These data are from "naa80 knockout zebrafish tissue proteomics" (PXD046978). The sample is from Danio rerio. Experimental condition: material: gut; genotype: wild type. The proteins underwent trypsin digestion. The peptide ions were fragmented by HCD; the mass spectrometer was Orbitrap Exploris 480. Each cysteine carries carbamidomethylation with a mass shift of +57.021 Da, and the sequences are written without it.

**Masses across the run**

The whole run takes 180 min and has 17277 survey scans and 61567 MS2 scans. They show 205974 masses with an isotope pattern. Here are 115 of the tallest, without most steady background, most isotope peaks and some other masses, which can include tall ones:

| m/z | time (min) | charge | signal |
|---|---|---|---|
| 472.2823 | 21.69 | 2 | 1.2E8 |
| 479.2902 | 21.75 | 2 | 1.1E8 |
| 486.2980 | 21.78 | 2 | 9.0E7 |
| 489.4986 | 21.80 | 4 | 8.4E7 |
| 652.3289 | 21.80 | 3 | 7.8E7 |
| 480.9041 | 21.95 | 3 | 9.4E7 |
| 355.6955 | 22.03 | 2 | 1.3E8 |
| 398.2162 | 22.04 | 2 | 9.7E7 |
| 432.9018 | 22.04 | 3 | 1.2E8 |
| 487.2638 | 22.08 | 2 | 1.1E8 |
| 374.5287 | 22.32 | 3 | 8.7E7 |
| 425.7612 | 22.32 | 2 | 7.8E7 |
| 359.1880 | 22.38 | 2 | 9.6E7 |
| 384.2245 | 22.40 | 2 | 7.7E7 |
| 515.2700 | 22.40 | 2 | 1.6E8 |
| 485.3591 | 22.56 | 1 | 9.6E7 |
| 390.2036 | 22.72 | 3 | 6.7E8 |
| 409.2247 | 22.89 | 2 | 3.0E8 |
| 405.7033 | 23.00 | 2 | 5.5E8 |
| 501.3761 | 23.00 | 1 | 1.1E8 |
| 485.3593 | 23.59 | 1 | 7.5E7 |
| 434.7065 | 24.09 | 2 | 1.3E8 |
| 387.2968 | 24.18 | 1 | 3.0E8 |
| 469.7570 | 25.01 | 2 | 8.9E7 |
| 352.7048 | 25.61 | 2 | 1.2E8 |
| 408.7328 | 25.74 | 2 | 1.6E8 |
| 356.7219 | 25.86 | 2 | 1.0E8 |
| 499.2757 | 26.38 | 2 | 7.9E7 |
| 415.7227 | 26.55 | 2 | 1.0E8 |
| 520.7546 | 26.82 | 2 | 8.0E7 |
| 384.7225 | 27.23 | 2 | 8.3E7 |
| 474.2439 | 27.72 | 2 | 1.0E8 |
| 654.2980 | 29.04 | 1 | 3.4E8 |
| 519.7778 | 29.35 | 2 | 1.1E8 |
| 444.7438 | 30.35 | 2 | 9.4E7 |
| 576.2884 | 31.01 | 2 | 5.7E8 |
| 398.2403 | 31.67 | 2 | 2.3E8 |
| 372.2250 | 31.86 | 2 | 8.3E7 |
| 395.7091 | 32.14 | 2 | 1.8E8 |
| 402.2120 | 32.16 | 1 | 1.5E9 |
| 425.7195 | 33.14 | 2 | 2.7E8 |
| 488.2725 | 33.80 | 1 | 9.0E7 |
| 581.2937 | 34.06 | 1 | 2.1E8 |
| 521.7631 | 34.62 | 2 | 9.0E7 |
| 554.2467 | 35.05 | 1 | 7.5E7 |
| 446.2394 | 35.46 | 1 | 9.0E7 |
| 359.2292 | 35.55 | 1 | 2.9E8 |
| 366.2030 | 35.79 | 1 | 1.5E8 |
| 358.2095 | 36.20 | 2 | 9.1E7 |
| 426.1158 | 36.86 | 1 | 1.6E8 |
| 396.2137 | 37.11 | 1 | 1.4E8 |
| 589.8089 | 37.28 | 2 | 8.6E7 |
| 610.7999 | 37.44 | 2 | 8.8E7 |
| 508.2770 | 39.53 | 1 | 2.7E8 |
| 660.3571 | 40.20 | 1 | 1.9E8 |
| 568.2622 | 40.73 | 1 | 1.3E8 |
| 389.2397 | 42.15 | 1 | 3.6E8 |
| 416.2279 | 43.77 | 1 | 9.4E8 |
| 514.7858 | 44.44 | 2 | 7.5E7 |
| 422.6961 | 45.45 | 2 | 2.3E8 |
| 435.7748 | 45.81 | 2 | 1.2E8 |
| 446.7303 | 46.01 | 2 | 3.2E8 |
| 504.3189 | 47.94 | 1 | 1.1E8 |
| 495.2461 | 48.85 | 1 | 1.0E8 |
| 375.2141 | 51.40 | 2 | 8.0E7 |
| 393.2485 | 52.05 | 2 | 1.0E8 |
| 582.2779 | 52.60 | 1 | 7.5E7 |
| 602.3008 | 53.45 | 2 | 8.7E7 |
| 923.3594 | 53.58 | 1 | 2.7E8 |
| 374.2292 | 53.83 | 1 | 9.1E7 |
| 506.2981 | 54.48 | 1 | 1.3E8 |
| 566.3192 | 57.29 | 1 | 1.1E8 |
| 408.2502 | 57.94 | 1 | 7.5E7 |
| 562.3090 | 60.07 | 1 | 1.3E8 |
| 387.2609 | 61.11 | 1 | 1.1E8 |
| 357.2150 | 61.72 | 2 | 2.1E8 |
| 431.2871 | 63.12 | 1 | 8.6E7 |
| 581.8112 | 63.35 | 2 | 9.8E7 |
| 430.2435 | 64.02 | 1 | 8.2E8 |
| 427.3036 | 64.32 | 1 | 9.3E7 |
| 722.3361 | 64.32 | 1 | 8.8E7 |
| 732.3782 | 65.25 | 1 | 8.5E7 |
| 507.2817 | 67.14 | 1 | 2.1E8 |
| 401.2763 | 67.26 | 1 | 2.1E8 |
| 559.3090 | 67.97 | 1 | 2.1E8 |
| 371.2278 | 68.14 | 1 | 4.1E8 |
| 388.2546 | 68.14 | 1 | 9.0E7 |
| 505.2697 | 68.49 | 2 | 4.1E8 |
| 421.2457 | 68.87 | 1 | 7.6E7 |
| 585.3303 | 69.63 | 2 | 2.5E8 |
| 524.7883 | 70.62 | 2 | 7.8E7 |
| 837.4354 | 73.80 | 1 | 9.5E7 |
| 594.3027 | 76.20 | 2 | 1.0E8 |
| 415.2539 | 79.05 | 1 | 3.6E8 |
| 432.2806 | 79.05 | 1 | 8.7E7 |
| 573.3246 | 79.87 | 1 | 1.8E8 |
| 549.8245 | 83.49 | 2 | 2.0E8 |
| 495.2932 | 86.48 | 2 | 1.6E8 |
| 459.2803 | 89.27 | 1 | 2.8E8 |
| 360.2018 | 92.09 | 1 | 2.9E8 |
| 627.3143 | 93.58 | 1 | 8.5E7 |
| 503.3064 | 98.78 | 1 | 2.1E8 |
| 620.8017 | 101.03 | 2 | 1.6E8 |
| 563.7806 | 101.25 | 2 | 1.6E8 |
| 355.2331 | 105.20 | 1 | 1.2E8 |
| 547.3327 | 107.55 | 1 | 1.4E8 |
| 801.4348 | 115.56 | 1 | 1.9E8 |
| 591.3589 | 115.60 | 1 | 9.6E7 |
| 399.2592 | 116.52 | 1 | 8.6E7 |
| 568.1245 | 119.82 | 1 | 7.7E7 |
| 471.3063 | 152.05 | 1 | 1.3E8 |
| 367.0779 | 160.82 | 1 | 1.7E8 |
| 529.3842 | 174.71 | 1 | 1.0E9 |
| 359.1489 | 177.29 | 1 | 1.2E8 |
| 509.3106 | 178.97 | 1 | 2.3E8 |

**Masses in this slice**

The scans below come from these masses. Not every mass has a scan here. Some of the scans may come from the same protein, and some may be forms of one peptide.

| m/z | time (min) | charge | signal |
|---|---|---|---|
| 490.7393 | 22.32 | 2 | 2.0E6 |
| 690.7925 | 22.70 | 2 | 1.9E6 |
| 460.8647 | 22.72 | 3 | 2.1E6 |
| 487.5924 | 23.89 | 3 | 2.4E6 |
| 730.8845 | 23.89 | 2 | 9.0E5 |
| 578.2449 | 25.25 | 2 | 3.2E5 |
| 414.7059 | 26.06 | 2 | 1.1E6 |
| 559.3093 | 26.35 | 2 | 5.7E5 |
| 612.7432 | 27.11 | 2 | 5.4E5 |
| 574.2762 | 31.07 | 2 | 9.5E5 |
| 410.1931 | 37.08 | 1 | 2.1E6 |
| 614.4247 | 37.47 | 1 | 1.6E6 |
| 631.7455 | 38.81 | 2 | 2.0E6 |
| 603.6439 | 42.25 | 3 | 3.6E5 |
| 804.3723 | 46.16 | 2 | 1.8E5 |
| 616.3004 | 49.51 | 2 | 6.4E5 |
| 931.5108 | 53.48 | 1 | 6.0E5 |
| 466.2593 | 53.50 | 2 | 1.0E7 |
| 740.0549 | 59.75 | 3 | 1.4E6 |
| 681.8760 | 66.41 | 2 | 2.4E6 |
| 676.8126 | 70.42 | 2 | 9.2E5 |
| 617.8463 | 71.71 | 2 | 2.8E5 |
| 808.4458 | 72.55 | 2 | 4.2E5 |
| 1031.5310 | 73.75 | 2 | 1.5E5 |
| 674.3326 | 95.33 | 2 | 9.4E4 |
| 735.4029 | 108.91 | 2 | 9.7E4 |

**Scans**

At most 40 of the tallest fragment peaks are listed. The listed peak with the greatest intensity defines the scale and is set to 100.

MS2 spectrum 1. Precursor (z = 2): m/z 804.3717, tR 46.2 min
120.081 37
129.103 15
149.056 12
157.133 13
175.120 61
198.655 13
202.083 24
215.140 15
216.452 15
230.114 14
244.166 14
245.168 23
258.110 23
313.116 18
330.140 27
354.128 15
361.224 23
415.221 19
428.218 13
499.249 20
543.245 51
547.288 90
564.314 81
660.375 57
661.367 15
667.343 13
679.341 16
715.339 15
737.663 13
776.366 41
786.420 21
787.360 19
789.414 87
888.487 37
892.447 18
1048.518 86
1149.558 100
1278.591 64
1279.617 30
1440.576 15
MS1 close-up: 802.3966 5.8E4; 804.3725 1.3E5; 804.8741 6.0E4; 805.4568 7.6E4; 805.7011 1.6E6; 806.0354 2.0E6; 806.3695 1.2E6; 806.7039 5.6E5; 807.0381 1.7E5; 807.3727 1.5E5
Match: SNQETCVEIGESVR
Match confidence: 99%
What each peak is: 1149.558: y10, 547.288: y5, 789.414: y7, 1048.518: y9, 1278.591: y11, 175.120: y1, 660.375: y6, 888.487: y8, 330.140: b3, 202.083: b2, 258.110: int(QE), 361.224: y3, 313.116: b3-NH3, 230.114: int(QE-CO)

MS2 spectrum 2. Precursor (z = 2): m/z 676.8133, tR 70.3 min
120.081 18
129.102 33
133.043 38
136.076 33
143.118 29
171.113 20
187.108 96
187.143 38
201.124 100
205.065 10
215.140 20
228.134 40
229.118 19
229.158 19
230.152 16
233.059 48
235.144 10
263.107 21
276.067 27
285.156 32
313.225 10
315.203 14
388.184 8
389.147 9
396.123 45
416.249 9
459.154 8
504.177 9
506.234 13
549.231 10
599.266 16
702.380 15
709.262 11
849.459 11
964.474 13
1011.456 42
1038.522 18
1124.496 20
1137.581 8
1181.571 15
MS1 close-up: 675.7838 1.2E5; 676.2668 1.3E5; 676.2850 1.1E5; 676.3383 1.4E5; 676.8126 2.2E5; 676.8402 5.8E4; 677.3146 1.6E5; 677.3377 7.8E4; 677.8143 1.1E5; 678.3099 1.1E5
Match: DICDFTNATKPA
Match confidence: 99%
What each peak is: 201.124: a2, 187.108: y2, 133.043: C(cam) immonium, 1124.496: y10, 229.118: b2, 120.081: F immonium, 702.380: y7, 315.203: y3, 964.474: y9, 849.459: y8, 389.147: b3, 504.177: b4, 416.249: y4, 388.184: int(TNAT)

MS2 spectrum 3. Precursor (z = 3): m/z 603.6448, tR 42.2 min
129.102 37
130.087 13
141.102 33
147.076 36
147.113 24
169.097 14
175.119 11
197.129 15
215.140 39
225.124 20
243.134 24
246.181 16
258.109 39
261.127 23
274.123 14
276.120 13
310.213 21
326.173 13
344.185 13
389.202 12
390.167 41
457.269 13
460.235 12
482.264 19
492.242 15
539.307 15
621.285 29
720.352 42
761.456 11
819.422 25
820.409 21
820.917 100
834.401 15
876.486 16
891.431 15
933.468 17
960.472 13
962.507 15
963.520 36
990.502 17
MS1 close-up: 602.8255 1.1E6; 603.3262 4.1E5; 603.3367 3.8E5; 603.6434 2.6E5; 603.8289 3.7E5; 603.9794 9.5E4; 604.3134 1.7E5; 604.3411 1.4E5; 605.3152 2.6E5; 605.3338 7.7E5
Match: APPDRPADAVVVEETSR
Match confidence: 99%
What each peak is: 820.917: y15^2, 720.352: y6, 258.109: int(ADA), 141.102: a2, 621.285: y5, 819.422: y7, 990.502: b10, 962.507: a10, 891.431: b9, 492.242: y4, 169.097: b2, 344.185: b7-H2O^2, 175.119: y1

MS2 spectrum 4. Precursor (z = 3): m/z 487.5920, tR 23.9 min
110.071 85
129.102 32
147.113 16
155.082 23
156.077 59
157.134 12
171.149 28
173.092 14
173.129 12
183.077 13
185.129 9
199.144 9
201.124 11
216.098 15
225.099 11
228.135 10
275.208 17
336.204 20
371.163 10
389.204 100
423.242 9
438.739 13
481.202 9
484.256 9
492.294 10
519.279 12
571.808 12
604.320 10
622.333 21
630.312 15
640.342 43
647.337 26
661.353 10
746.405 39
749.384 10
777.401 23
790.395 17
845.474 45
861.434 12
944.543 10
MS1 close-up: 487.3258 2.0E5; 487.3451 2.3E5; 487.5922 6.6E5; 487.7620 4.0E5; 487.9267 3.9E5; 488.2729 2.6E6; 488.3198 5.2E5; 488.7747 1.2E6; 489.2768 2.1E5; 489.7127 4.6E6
Match: EATNTVVVQEDKK
Match confidence: 99%
What each peak is: 845.474: y7, 746.405: y6, 129.102: y1-H2O, 647.337: y5, 622.333: y11-NH3^2, 275.208: y2, 147.113: y1, 630.312: y5-NH3, 173.092: a2, 183.077: b2-H2O, 519.279: y4, 571.808: y10-NH3^2, 944.543: y8, 423.242: y7^2

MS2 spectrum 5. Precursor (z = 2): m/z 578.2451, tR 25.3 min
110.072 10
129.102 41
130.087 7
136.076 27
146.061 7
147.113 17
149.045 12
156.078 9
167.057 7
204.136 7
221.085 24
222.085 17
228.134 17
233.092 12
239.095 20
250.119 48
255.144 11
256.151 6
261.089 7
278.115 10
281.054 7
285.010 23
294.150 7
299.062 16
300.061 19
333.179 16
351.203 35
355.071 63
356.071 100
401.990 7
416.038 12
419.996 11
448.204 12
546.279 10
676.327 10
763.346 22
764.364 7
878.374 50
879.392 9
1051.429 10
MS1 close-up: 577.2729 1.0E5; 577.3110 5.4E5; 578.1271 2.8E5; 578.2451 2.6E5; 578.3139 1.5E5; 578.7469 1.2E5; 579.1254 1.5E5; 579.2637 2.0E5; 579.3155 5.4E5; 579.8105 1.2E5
Match: NYDSVEDGEK
Match confidence: 99%
What each peak is: 878.374: y8, 250.119: a2, 129.102: y1-H2O, 136.076: Y immonium, 763.346: y7, 147.113: y1, 333.179: y3, 448.204: y4, 278.115: b2, 676.327: y6, 130.087: y1-NH3, 261.089: b2-NH3

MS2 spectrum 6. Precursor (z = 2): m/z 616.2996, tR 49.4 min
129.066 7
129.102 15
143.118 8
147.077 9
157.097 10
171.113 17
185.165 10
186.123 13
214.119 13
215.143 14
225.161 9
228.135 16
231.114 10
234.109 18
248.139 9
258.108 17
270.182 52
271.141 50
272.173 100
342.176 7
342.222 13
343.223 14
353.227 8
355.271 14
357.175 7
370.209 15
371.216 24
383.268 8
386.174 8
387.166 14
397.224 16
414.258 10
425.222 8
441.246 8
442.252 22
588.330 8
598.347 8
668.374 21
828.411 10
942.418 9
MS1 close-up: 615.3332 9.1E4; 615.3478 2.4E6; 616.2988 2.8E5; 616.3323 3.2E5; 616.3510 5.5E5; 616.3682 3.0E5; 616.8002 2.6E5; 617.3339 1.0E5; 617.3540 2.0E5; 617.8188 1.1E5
Match: QFQCPIADPR
Match confidence: 75%
What each peak is: 272.173: y2, 668.374: y6, 387.166: b3-NH3, 828.411: y7, 248.139: a2, 942.418: b8-H2O

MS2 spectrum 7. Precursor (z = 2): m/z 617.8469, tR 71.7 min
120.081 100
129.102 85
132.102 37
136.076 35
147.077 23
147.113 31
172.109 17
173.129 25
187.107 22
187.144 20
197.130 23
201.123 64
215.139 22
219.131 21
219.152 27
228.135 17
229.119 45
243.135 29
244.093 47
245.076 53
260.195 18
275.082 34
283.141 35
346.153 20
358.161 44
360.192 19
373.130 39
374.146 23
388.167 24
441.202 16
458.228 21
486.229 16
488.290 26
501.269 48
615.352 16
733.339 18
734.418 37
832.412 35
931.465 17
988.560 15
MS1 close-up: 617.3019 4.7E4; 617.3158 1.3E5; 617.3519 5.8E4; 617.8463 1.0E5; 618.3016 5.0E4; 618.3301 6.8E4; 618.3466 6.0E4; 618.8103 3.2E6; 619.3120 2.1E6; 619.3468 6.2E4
Match: FVKPVYPGQSL
Match confidence: 65%
What each peak is: 120.081: F immonium, 201.123: y2-H2O, 501.269: y5, 132.102: y1, 734.418: b6, 283.141: int(PGQ), 136.076: Y immonium, 219.152: a2, 219.131: y2, 360.192: int(PVY), 988.560: y9

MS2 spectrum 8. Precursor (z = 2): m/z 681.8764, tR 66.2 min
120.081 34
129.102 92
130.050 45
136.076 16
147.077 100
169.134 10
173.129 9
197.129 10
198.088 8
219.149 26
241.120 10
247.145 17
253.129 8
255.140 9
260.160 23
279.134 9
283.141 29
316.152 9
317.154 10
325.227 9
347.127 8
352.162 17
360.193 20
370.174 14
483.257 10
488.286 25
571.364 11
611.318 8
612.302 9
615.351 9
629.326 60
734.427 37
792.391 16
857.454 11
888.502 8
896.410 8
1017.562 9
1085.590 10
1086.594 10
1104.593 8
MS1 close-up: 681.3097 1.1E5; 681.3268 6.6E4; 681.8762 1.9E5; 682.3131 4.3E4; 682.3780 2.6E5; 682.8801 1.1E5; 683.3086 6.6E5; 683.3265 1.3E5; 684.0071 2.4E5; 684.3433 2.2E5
Match: FVKPVYPGQSLQ
Match confidence: 99%
What each peak is: 147.077: y1, 629.326: y6, 130.050: y1-NH3, 734.427: b6, 120.081: F immonium, 283.141: int(PGQ), 219.149: a2, 488.286: int(KPVY), 260.160: y2, 360.193: int(PVY), 247.145: b2, 792.391: y7, 136.076: Y immonium, 370.174: int(PGQS), 571.364: b5, 169.134: int(PV-CO), 483.257: int(PGQSL), 197.129: int(PV), 1086.594: b10-H2O iso1, 1085.590: b10-H2O, 612.302: y6-NH3, 611.318: y6-H2O, 888.502: b8

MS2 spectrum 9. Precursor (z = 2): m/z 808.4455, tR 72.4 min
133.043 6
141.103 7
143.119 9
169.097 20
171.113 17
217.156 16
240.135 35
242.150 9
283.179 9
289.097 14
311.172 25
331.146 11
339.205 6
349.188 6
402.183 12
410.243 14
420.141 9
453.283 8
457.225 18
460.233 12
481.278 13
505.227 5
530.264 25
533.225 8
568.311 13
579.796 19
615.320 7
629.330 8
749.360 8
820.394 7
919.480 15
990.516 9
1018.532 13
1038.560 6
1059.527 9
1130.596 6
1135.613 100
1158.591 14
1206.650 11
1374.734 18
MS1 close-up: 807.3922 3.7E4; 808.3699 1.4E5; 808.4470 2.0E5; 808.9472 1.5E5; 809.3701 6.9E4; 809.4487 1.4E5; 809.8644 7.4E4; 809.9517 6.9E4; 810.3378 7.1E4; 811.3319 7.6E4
Match: AVAPAAPPDRPADAVVV
Match confidence: 90%
Not ruled out: AVAPAAPPDRPDAAVVV (5%)
What each peak is (top candidate): 1135.613: y11, 240.135: int(APA), 311.172: int(APAA), 169.097: int(AP), 1374.734: y14, 171.113: b2, 217.156: y2, 410.243: b5, 568.311: y11^2, 481.278: b6, 1206.650: y12, 143.119: a2, 242.150: b3, 453.283: a6, 141.103: int(AP-CO), 615.320: b13^2, 339.205: b4, 1038.560: y10

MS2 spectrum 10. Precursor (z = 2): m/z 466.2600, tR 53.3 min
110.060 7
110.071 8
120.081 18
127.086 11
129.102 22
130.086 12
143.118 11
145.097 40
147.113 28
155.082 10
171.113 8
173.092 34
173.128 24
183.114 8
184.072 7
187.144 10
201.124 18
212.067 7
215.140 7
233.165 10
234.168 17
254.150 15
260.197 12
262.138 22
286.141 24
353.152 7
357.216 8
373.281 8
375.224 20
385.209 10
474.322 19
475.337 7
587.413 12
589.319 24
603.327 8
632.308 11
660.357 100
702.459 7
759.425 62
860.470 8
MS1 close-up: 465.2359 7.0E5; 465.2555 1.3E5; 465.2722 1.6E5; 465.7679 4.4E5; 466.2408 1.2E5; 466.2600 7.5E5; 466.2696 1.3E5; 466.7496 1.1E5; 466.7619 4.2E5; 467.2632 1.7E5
Match: ATVADVLDK
Match confidence: 99%
What each peak is: 660.357: y6, 759.425: y7, 145.097: a2, 173.092: b2, 147.113: y1, 286.141: int(VAD), 589.319: y5, 173.128: int(TV-CO), 262.138: y2, 129.102: y1-H2O, 375.224: y3, 201.124: int(TV), 254.150: b3-H2O, 130.086: y1-NH3, 143.118: int(VA-CO), 155.082: b2-H2O, 385.209: int(VADV), 171.113: int(VA), 357.216: y3-H2O, 860.470: y8, 183.114: int(TV-H2O)

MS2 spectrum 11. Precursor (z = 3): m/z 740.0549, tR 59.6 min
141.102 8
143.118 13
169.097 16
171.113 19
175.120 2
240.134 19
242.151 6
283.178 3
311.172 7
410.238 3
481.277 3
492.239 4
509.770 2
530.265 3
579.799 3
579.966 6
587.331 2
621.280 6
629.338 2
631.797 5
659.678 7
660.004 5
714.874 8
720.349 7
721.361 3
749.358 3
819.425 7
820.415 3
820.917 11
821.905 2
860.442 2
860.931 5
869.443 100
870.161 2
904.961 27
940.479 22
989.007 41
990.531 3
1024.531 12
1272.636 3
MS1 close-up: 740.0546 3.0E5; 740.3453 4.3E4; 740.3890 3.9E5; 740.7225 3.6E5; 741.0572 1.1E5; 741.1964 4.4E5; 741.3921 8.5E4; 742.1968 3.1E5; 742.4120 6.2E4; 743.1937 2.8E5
Compared with scan 3, this peptide measures about 409.23 Da heavier. Recurring here: scan 3's y1, y4, y5, y6, y7 and y15^2.
Match: AVAPAAPPDRPADAVVVEETSR
Match confidence: 99%
What each peak is: 869.443: y16^2, 989.007: y19^2, 904.961: y17^2, 940.479: y18^2, 240.134: int(APA), 171.113: b2, 169.097: int(AP), 143.118: a2, 1024.531: y20^2, 820.917: y15^2, 141.102: int(AP-CO), 714.874: y13^2, 720.349: y6, 311.172: int(APAA), 819.425: y7, 621.280: y5, 242.151: b3, 860.931: y16-NH3^2, 492.239: y4, 481.277: b6, 410.238: b5, 1272.636: y12, 860.442: y16-H2O^2, 175.120: y1

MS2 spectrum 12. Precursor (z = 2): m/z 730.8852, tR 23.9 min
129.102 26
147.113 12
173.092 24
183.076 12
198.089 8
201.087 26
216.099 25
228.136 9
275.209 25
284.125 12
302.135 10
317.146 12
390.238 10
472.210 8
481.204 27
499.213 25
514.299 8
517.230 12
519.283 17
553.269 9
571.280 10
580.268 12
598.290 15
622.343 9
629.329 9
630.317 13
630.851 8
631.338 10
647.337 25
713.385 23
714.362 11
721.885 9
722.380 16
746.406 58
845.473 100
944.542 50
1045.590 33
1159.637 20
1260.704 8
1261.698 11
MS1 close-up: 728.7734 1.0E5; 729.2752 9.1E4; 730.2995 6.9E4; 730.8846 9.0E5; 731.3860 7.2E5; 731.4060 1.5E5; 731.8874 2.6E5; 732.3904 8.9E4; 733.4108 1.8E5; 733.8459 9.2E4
Same neutral mass as scan 4, in a different charge state and at about the same time. The peaks in common include that scan's y1, y2, y4, y5, y6, y7 and y8.
Match: EATNTVVVQEDKK
Match confidence: 99%
What each peak is: 845.473: y7, 746.406: y6, 944.542: y8, 1045.590: y9, 201.087: b2, 129.102: y1-H2O, 499.213: b5-H2O, 275.209: y2, 216.099: int(TN), 647.337: y5, 173.092: a2, 1159.637: y10, 519.283: y4, 722.380: p-NH3^2, 598.290: b6-H2O, 630.317: y5-NH3, 517.230: b5, 183.076: b2-H2O, 284.125: b3-H2O, 317.146: int(TNT), 147.113: y1, 302.135: b3, 390.238: y3, 228.136: int(VQ), 721.885: p-H2O^2, 629.329: y5-H2O, 514.299: y9-H2O^2, 198.089: int(TN-H2O), 630.851: y11^2

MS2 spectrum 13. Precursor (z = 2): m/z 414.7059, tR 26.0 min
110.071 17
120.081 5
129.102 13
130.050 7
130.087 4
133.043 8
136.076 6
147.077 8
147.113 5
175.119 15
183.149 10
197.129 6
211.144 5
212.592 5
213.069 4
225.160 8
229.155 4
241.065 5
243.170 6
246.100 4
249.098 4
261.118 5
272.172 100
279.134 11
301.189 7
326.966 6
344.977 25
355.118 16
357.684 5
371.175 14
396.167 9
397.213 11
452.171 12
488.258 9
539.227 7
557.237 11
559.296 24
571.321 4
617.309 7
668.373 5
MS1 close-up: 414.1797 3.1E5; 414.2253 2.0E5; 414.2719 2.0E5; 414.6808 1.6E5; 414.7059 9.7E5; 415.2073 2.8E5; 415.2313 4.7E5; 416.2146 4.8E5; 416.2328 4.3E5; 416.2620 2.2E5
Match: CPIADPR
Match confidence: 95%
What each peak is: 272.172: y2, 175.119: y1, 371.175: b3, 557.237: b5, 133.043: a1, 539.227: b5-H2O, 668.373: y6, 571.321: y5

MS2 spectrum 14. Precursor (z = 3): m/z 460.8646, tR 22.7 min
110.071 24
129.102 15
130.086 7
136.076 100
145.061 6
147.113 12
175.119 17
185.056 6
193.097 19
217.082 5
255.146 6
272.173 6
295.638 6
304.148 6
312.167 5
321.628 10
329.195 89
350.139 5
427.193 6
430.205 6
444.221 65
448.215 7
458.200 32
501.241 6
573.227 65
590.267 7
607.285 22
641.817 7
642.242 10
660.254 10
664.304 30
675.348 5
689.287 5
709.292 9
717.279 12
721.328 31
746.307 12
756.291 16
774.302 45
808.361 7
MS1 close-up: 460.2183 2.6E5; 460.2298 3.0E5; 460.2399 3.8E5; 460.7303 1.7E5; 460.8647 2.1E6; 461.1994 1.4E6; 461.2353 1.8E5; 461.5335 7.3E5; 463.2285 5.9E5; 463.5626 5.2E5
Match: RDGEDSGGYDGPR
Match confidence: 99%
What each peak is: 136.076: Y immonium, 329.195: y3, 573.227: b5, 444.221: y4, 774.302: b8, 458.200: b4, 721.328: y7, 664.304: y6, 607.285: y5, 175.119: y1, 756.291: b8-H2O, 717.279: b7, 746.307: a8, 321.628: b6-H2O^2, 660.254: b6, 808.361: y8, 430.205: a4, 272.173: y2, 255.146: y2-NH3, 427.193: y4-NH3, 304.148: y5^2, 145.061: int(SG), 312.167: y3-NH3, 350.139: b7-H2O^2, 689.287: a7

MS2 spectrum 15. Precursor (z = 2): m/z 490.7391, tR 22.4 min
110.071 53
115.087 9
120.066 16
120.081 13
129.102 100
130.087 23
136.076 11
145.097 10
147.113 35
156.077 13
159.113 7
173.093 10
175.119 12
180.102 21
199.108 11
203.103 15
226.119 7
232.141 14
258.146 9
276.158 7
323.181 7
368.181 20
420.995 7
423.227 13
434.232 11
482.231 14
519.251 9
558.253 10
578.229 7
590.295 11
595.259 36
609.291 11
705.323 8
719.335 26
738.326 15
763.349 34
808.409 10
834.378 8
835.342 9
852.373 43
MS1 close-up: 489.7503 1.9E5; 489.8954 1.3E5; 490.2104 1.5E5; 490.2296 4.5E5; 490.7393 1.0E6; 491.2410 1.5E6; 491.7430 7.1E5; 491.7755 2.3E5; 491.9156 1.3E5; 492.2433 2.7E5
Match: KNEADFEK
Match confidence: 99%
What each peak is: 129.102: y1-H2O, 852.373: y7, 147.113: y1, 130.087: y1-NH3, 738.326: y6, 482.231: p-NH3^2, 120.081: F immonium, 423.227: y3, 609.291: y5, 558.253: b5, 835.342: y7-NH3, 258.146: y2-H2O, 834.378: b7, 705.323: b6, 226.119: b2-NH3, 276.158: y2

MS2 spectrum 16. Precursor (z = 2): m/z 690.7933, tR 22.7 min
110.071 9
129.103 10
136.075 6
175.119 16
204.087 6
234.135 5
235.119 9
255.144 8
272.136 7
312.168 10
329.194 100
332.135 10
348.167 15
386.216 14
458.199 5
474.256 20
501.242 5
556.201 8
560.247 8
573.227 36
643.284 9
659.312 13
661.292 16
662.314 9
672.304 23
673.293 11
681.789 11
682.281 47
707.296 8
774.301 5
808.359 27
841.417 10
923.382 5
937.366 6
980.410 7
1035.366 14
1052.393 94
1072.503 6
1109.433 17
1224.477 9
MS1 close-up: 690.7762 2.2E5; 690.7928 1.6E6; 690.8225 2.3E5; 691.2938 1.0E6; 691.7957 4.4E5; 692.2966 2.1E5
The same neutral mass as scan 14, at another charge and at about the same time. Shared peaks include scan 14's b4, b5, b8, y1, y3 and y8.
Match: RDGEDSGGYDGPR
Match confidence: 99%
What each peak is: 329.194: y3, 1052.393: b10, 682.281: p-NH3^2, 573.227: b5, 808.359: y8, 175.119: y1, 1035.366: b10-NH3, 681.789: p-H2O^2, 312.168: y3-NH3, 1224.477: y12, 255.144: y2-NH3, 556.201: b5-NH3, 272.136: b2, 937.366: b9, 136.075: Y immonium, 923.382: y9, 458.199: b4, 774.301: b8

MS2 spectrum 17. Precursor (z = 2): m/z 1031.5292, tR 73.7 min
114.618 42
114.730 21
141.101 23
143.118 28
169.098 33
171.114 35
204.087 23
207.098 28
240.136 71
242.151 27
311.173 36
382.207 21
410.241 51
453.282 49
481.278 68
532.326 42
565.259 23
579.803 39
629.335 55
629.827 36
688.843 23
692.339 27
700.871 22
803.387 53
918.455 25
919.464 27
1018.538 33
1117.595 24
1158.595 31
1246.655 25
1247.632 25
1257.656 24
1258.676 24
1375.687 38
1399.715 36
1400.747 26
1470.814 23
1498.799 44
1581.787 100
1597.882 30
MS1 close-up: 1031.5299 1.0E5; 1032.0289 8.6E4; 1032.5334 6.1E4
Against scan 11, the neutral mass is about 156.10 Da lighter. The peaks in common include scan 11's b2, b3, b5 and b6.
Match: AVAPAAPPDRPADAVVVEETS
Match confidence: 85%
What each peak is: 1581.787: y15, 240.136: int(APA), 481.278: b6, 410.241: b5, 453.282: a6, 1498.799: b16, 311.173: int(APAA), 171.114: b2, 1597.882: b17, 143.118: a2, 207.098: y2, 242.151: b3, 919.464: b19-H2O^2, 1470.814: a16

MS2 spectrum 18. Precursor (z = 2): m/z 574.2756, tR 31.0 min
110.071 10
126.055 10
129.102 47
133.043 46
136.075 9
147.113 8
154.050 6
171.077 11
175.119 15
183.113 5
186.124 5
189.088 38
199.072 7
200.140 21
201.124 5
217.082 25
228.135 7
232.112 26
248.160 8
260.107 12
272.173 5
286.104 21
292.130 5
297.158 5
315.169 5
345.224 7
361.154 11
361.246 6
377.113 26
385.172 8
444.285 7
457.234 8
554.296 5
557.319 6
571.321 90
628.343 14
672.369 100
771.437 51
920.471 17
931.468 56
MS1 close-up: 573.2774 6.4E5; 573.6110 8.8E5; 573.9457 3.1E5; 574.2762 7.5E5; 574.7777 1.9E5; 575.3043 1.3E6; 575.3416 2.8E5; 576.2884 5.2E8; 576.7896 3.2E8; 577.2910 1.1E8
Match: SECVTPEAVR
Match confidence: 99%
What each peak is: 672.369: y6, 571.321: y5, 931.468: y8, 771.437: y7, 133.043: C(cam) immonium, 189.088: a2, 377.113: b3, 232.112: int(CV-CO), 217.082: b2, 175.119: y1, 260.107: int(CV), 361.154: int(CVT), 345.224: y3, 199.072: b2-H2O, 201.124: int(VT), 554.296: y5-NH3, 183.113: int(VT-H2O)

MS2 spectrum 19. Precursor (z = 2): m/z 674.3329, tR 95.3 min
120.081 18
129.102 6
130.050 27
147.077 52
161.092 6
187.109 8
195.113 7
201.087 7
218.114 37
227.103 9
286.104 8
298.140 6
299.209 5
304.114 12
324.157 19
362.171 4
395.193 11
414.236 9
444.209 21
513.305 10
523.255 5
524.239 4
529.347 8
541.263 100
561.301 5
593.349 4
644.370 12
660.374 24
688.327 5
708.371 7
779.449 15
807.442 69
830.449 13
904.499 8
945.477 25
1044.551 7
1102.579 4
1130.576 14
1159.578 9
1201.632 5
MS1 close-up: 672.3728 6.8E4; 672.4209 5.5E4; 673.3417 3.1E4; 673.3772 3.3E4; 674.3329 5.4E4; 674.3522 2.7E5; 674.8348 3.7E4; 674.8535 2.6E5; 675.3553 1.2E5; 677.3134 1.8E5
Match: TSDVDWDLIQR
Match confidence: 99%
What each peak is: 945.477: y7, 830.449: y6, 304.114: b3, 644.370: y5, 1159.578: y9, 286.104: b3-H2O, 529.347: y4, 1044.551: y8, 161.092: a2

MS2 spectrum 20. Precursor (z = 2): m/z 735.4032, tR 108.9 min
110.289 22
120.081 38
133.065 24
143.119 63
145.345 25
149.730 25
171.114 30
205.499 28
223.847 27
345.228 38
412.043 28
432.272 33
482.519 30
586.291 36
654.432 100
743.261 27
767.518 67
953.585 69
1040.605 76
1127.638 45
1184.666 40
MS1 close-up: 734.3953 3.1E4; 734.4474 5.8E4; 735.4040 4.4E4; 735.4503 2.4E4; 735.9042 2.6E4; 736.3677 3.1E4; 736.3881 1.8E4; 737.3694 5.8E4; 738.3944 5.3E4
Match: GLDGSSGELPLVGIR
Match confidence: 99%
What each peak is: 654.432: y6, 1040.605: y10, 953.585: y9, 767.518: y7, 143.119: a2, 1127.638: y11, 1184.666: y12, 345.228: y3, 171.114: b2

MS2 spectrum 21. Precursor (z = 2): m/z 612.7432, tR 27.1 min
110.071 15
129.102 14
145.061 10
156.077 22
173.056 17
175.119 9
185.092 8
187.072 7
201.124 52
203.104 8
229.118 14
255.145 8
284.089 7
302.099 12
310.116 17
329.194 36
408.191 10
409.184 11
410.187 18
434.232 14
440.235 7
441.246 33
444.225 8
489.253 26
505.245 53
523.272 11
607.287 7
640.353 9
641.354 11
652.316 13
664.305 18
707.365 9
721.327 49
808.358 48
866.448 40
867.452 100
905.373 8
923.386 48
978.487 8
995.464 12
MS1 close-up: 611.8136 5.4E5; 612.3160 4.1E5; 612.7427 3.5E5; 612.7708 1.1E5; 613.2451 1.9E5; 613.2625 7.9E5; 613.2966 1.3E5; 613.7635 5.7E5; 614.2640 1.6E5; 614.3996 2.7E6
Against scan 14, this peptide measures about 156.10 Da lighter. The peaks in common include scan 14's y1, y3, y4, y5, y6, y7 and y8. Shifted by that mass: that scan's b4 to 302.099 (b3 here).
Match: DGEDSGGYDGPR
Match confidence: 99%
What each peak is: 721.327: y7, 808.358: y8, 923.386: y9, 329.194: y3, 664.305: y6, 173.056: b2, 302.099: b3, 145.061: a2, 175.119: y1, 255.145: y2-NH3, 444.225: y4, 905.373: y9-H2O, 284.089: b3-H2O, 607.287: y5

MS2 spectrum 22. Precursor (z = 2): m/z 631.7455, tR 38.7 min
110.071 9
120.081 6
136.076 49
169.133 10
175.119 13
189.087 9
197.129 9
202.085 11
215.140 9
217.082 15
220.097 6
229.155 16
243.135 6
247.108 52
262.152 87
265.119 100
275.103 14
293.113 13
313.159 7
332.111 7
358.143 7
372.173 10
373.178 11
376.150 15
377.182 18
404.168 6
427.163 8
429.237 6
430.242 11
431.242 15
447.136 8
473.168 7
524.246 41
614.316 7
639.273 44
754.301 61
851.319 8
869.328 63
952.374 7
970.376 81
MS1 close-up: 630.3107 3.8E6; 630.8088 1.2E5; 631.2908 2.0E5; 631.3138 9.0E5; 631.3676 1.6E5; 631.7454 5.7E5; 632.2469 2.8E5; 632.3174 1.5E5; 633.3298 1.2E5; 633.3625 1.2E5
Match: EYTDDDFDSR
Match confidence: 99%
What each peak is: 265.119: a2, 262.152: y2, 970.376: y8, 869.328: y7, 754.301: y6, 136.076: Y immonium, 639.273: y5, 524.246: y4, 377.182: y3, 217.082: int(TD), 376.150: b3-H2O, 275.103: b2-H2O, 293.113: b2, 175.119: y1, 189.087: int(TD-CO), 851.319: y7-H2O, 447.136: int(TDDD), 952.374: y8-H2O, 332.111: int(TDD), 120.081: F immonium

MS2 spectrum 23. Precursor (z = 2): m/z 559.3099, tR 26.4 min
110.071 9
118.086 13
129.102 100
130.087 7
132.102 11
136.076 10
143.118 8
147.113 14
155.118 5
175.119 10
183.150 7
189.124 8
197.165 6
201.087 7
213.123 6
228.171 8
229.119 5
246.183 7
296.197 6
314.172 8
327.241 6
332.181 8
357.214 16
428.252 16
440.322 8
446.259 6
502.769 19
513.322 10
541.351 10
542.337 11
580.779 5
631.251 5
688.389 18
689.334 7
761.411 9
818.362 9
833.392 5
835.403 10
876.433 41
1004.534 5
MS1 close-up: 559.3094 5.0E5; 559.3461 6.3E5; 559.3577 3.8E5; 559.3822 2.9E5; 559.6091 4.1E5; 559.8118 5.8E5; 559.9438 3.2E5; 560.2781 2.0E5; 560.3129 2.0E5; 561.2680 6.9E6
Match: IKDSGEELVK
Match confidence: 99%
What each peak is: 129.102: y1-H2O, 876.433: y8, 502.769: y9^2, 357.214: b3, 147.113: y1, 761.411: y7, 228.171: y2-H2O, 246.183: y2, 130.087: y1-NH3, 1004.534: y9

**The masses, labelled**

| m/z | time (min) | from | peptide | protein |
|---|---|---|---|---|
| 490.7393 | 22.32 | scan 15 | KNEADFEK | pdia3 |
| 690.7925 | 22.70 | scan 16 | RDGEDSGGYDGPR | pdia3 |
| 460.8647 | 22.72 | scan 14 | RDGEDSGGYDGPR | pdia3 |
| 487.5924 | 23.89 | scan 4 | EATNTVVVQEDKK | pdia3 |
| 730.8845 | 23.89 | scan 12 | EATNTVVVQEDKK | pdia3 |
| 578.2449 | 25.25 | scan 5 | NYDSVEDGEK | hsd17b4 |
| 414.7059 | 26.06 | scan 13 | CPIADPR | ociad2 |
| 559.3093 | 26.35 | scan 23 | IKDSGEELVK | hsd17b4 |
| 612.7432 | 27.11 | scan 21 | DGEDSGGYDGPR | pdia3 |
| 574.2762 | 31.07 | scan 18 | SECVTPEAVR | hsd17b4 |
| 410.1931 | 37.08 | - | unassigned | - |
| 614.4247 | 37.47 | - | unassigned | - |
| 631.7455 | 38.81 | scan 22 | EYTDDDFDSR | pdia3 |
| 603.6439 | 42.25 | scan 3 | APPDRPADAVVVEETSR | hsd17b4 |
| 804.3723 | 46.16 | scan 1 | SNQETCVEIGESVR | prps1a |
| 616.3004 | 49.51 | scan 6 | QFQCPIADPR (uncertain) | ociad2, if the peptide is right |
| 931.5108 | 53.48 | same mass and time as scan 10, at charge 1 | ATVADVLDK | hsd17b4 |
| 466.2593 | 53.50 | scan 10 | ATVADVLDK | hsd17b4 |
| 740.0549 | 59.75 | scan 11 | AVAPAAPPDRPADAVVVEETSR | hsd17b4 |
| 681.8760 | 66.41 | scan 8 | FVKPVYPGQSLQ | hsd17b4 |
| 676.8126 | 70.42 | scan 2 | DICDFTNATKPA | hsd17b4 |
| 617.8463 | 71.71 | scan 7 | FVKPVYPGQSL (uncertain) | hsd17b4, if the peptide is right |
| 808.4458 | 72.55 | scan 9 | AVAPAAPPDRPADAVVV | hsd17b4 |
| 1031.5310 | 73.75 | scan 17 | AVAPAAPPDRPADAVVVEETS | hsd17b4 |
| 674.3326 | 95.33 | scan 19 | TSDVDWDLIQR | hsd17b4 |
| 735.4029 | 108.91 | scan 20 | GLDGSSGELPLVGIR | pdia3 |

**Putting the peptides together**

- Scans 2, 3, 5, 8, 9, 10, 11, 17, 18, 19 and 23: 11 peptides of Peroxisomal multifunctional enzyme type 2 (hsd17b4, Q8AYH1). These scans cover residues 72-81, 111-121, 261-270, 275-286, 420-428, 471-492, 556-567 and 626-635 of its 725 residues. Scan 7 may belong here too.
- Scans 4, 12, 14, 15, 16, 20, 21 and 22: 6 peptides of Protein disulfide-isomerase (pdia3, A0A8M1NXI0). These scans cover residues 22-31, 97-109, 130-137, 305-319 and 473-485 of its 494 residues.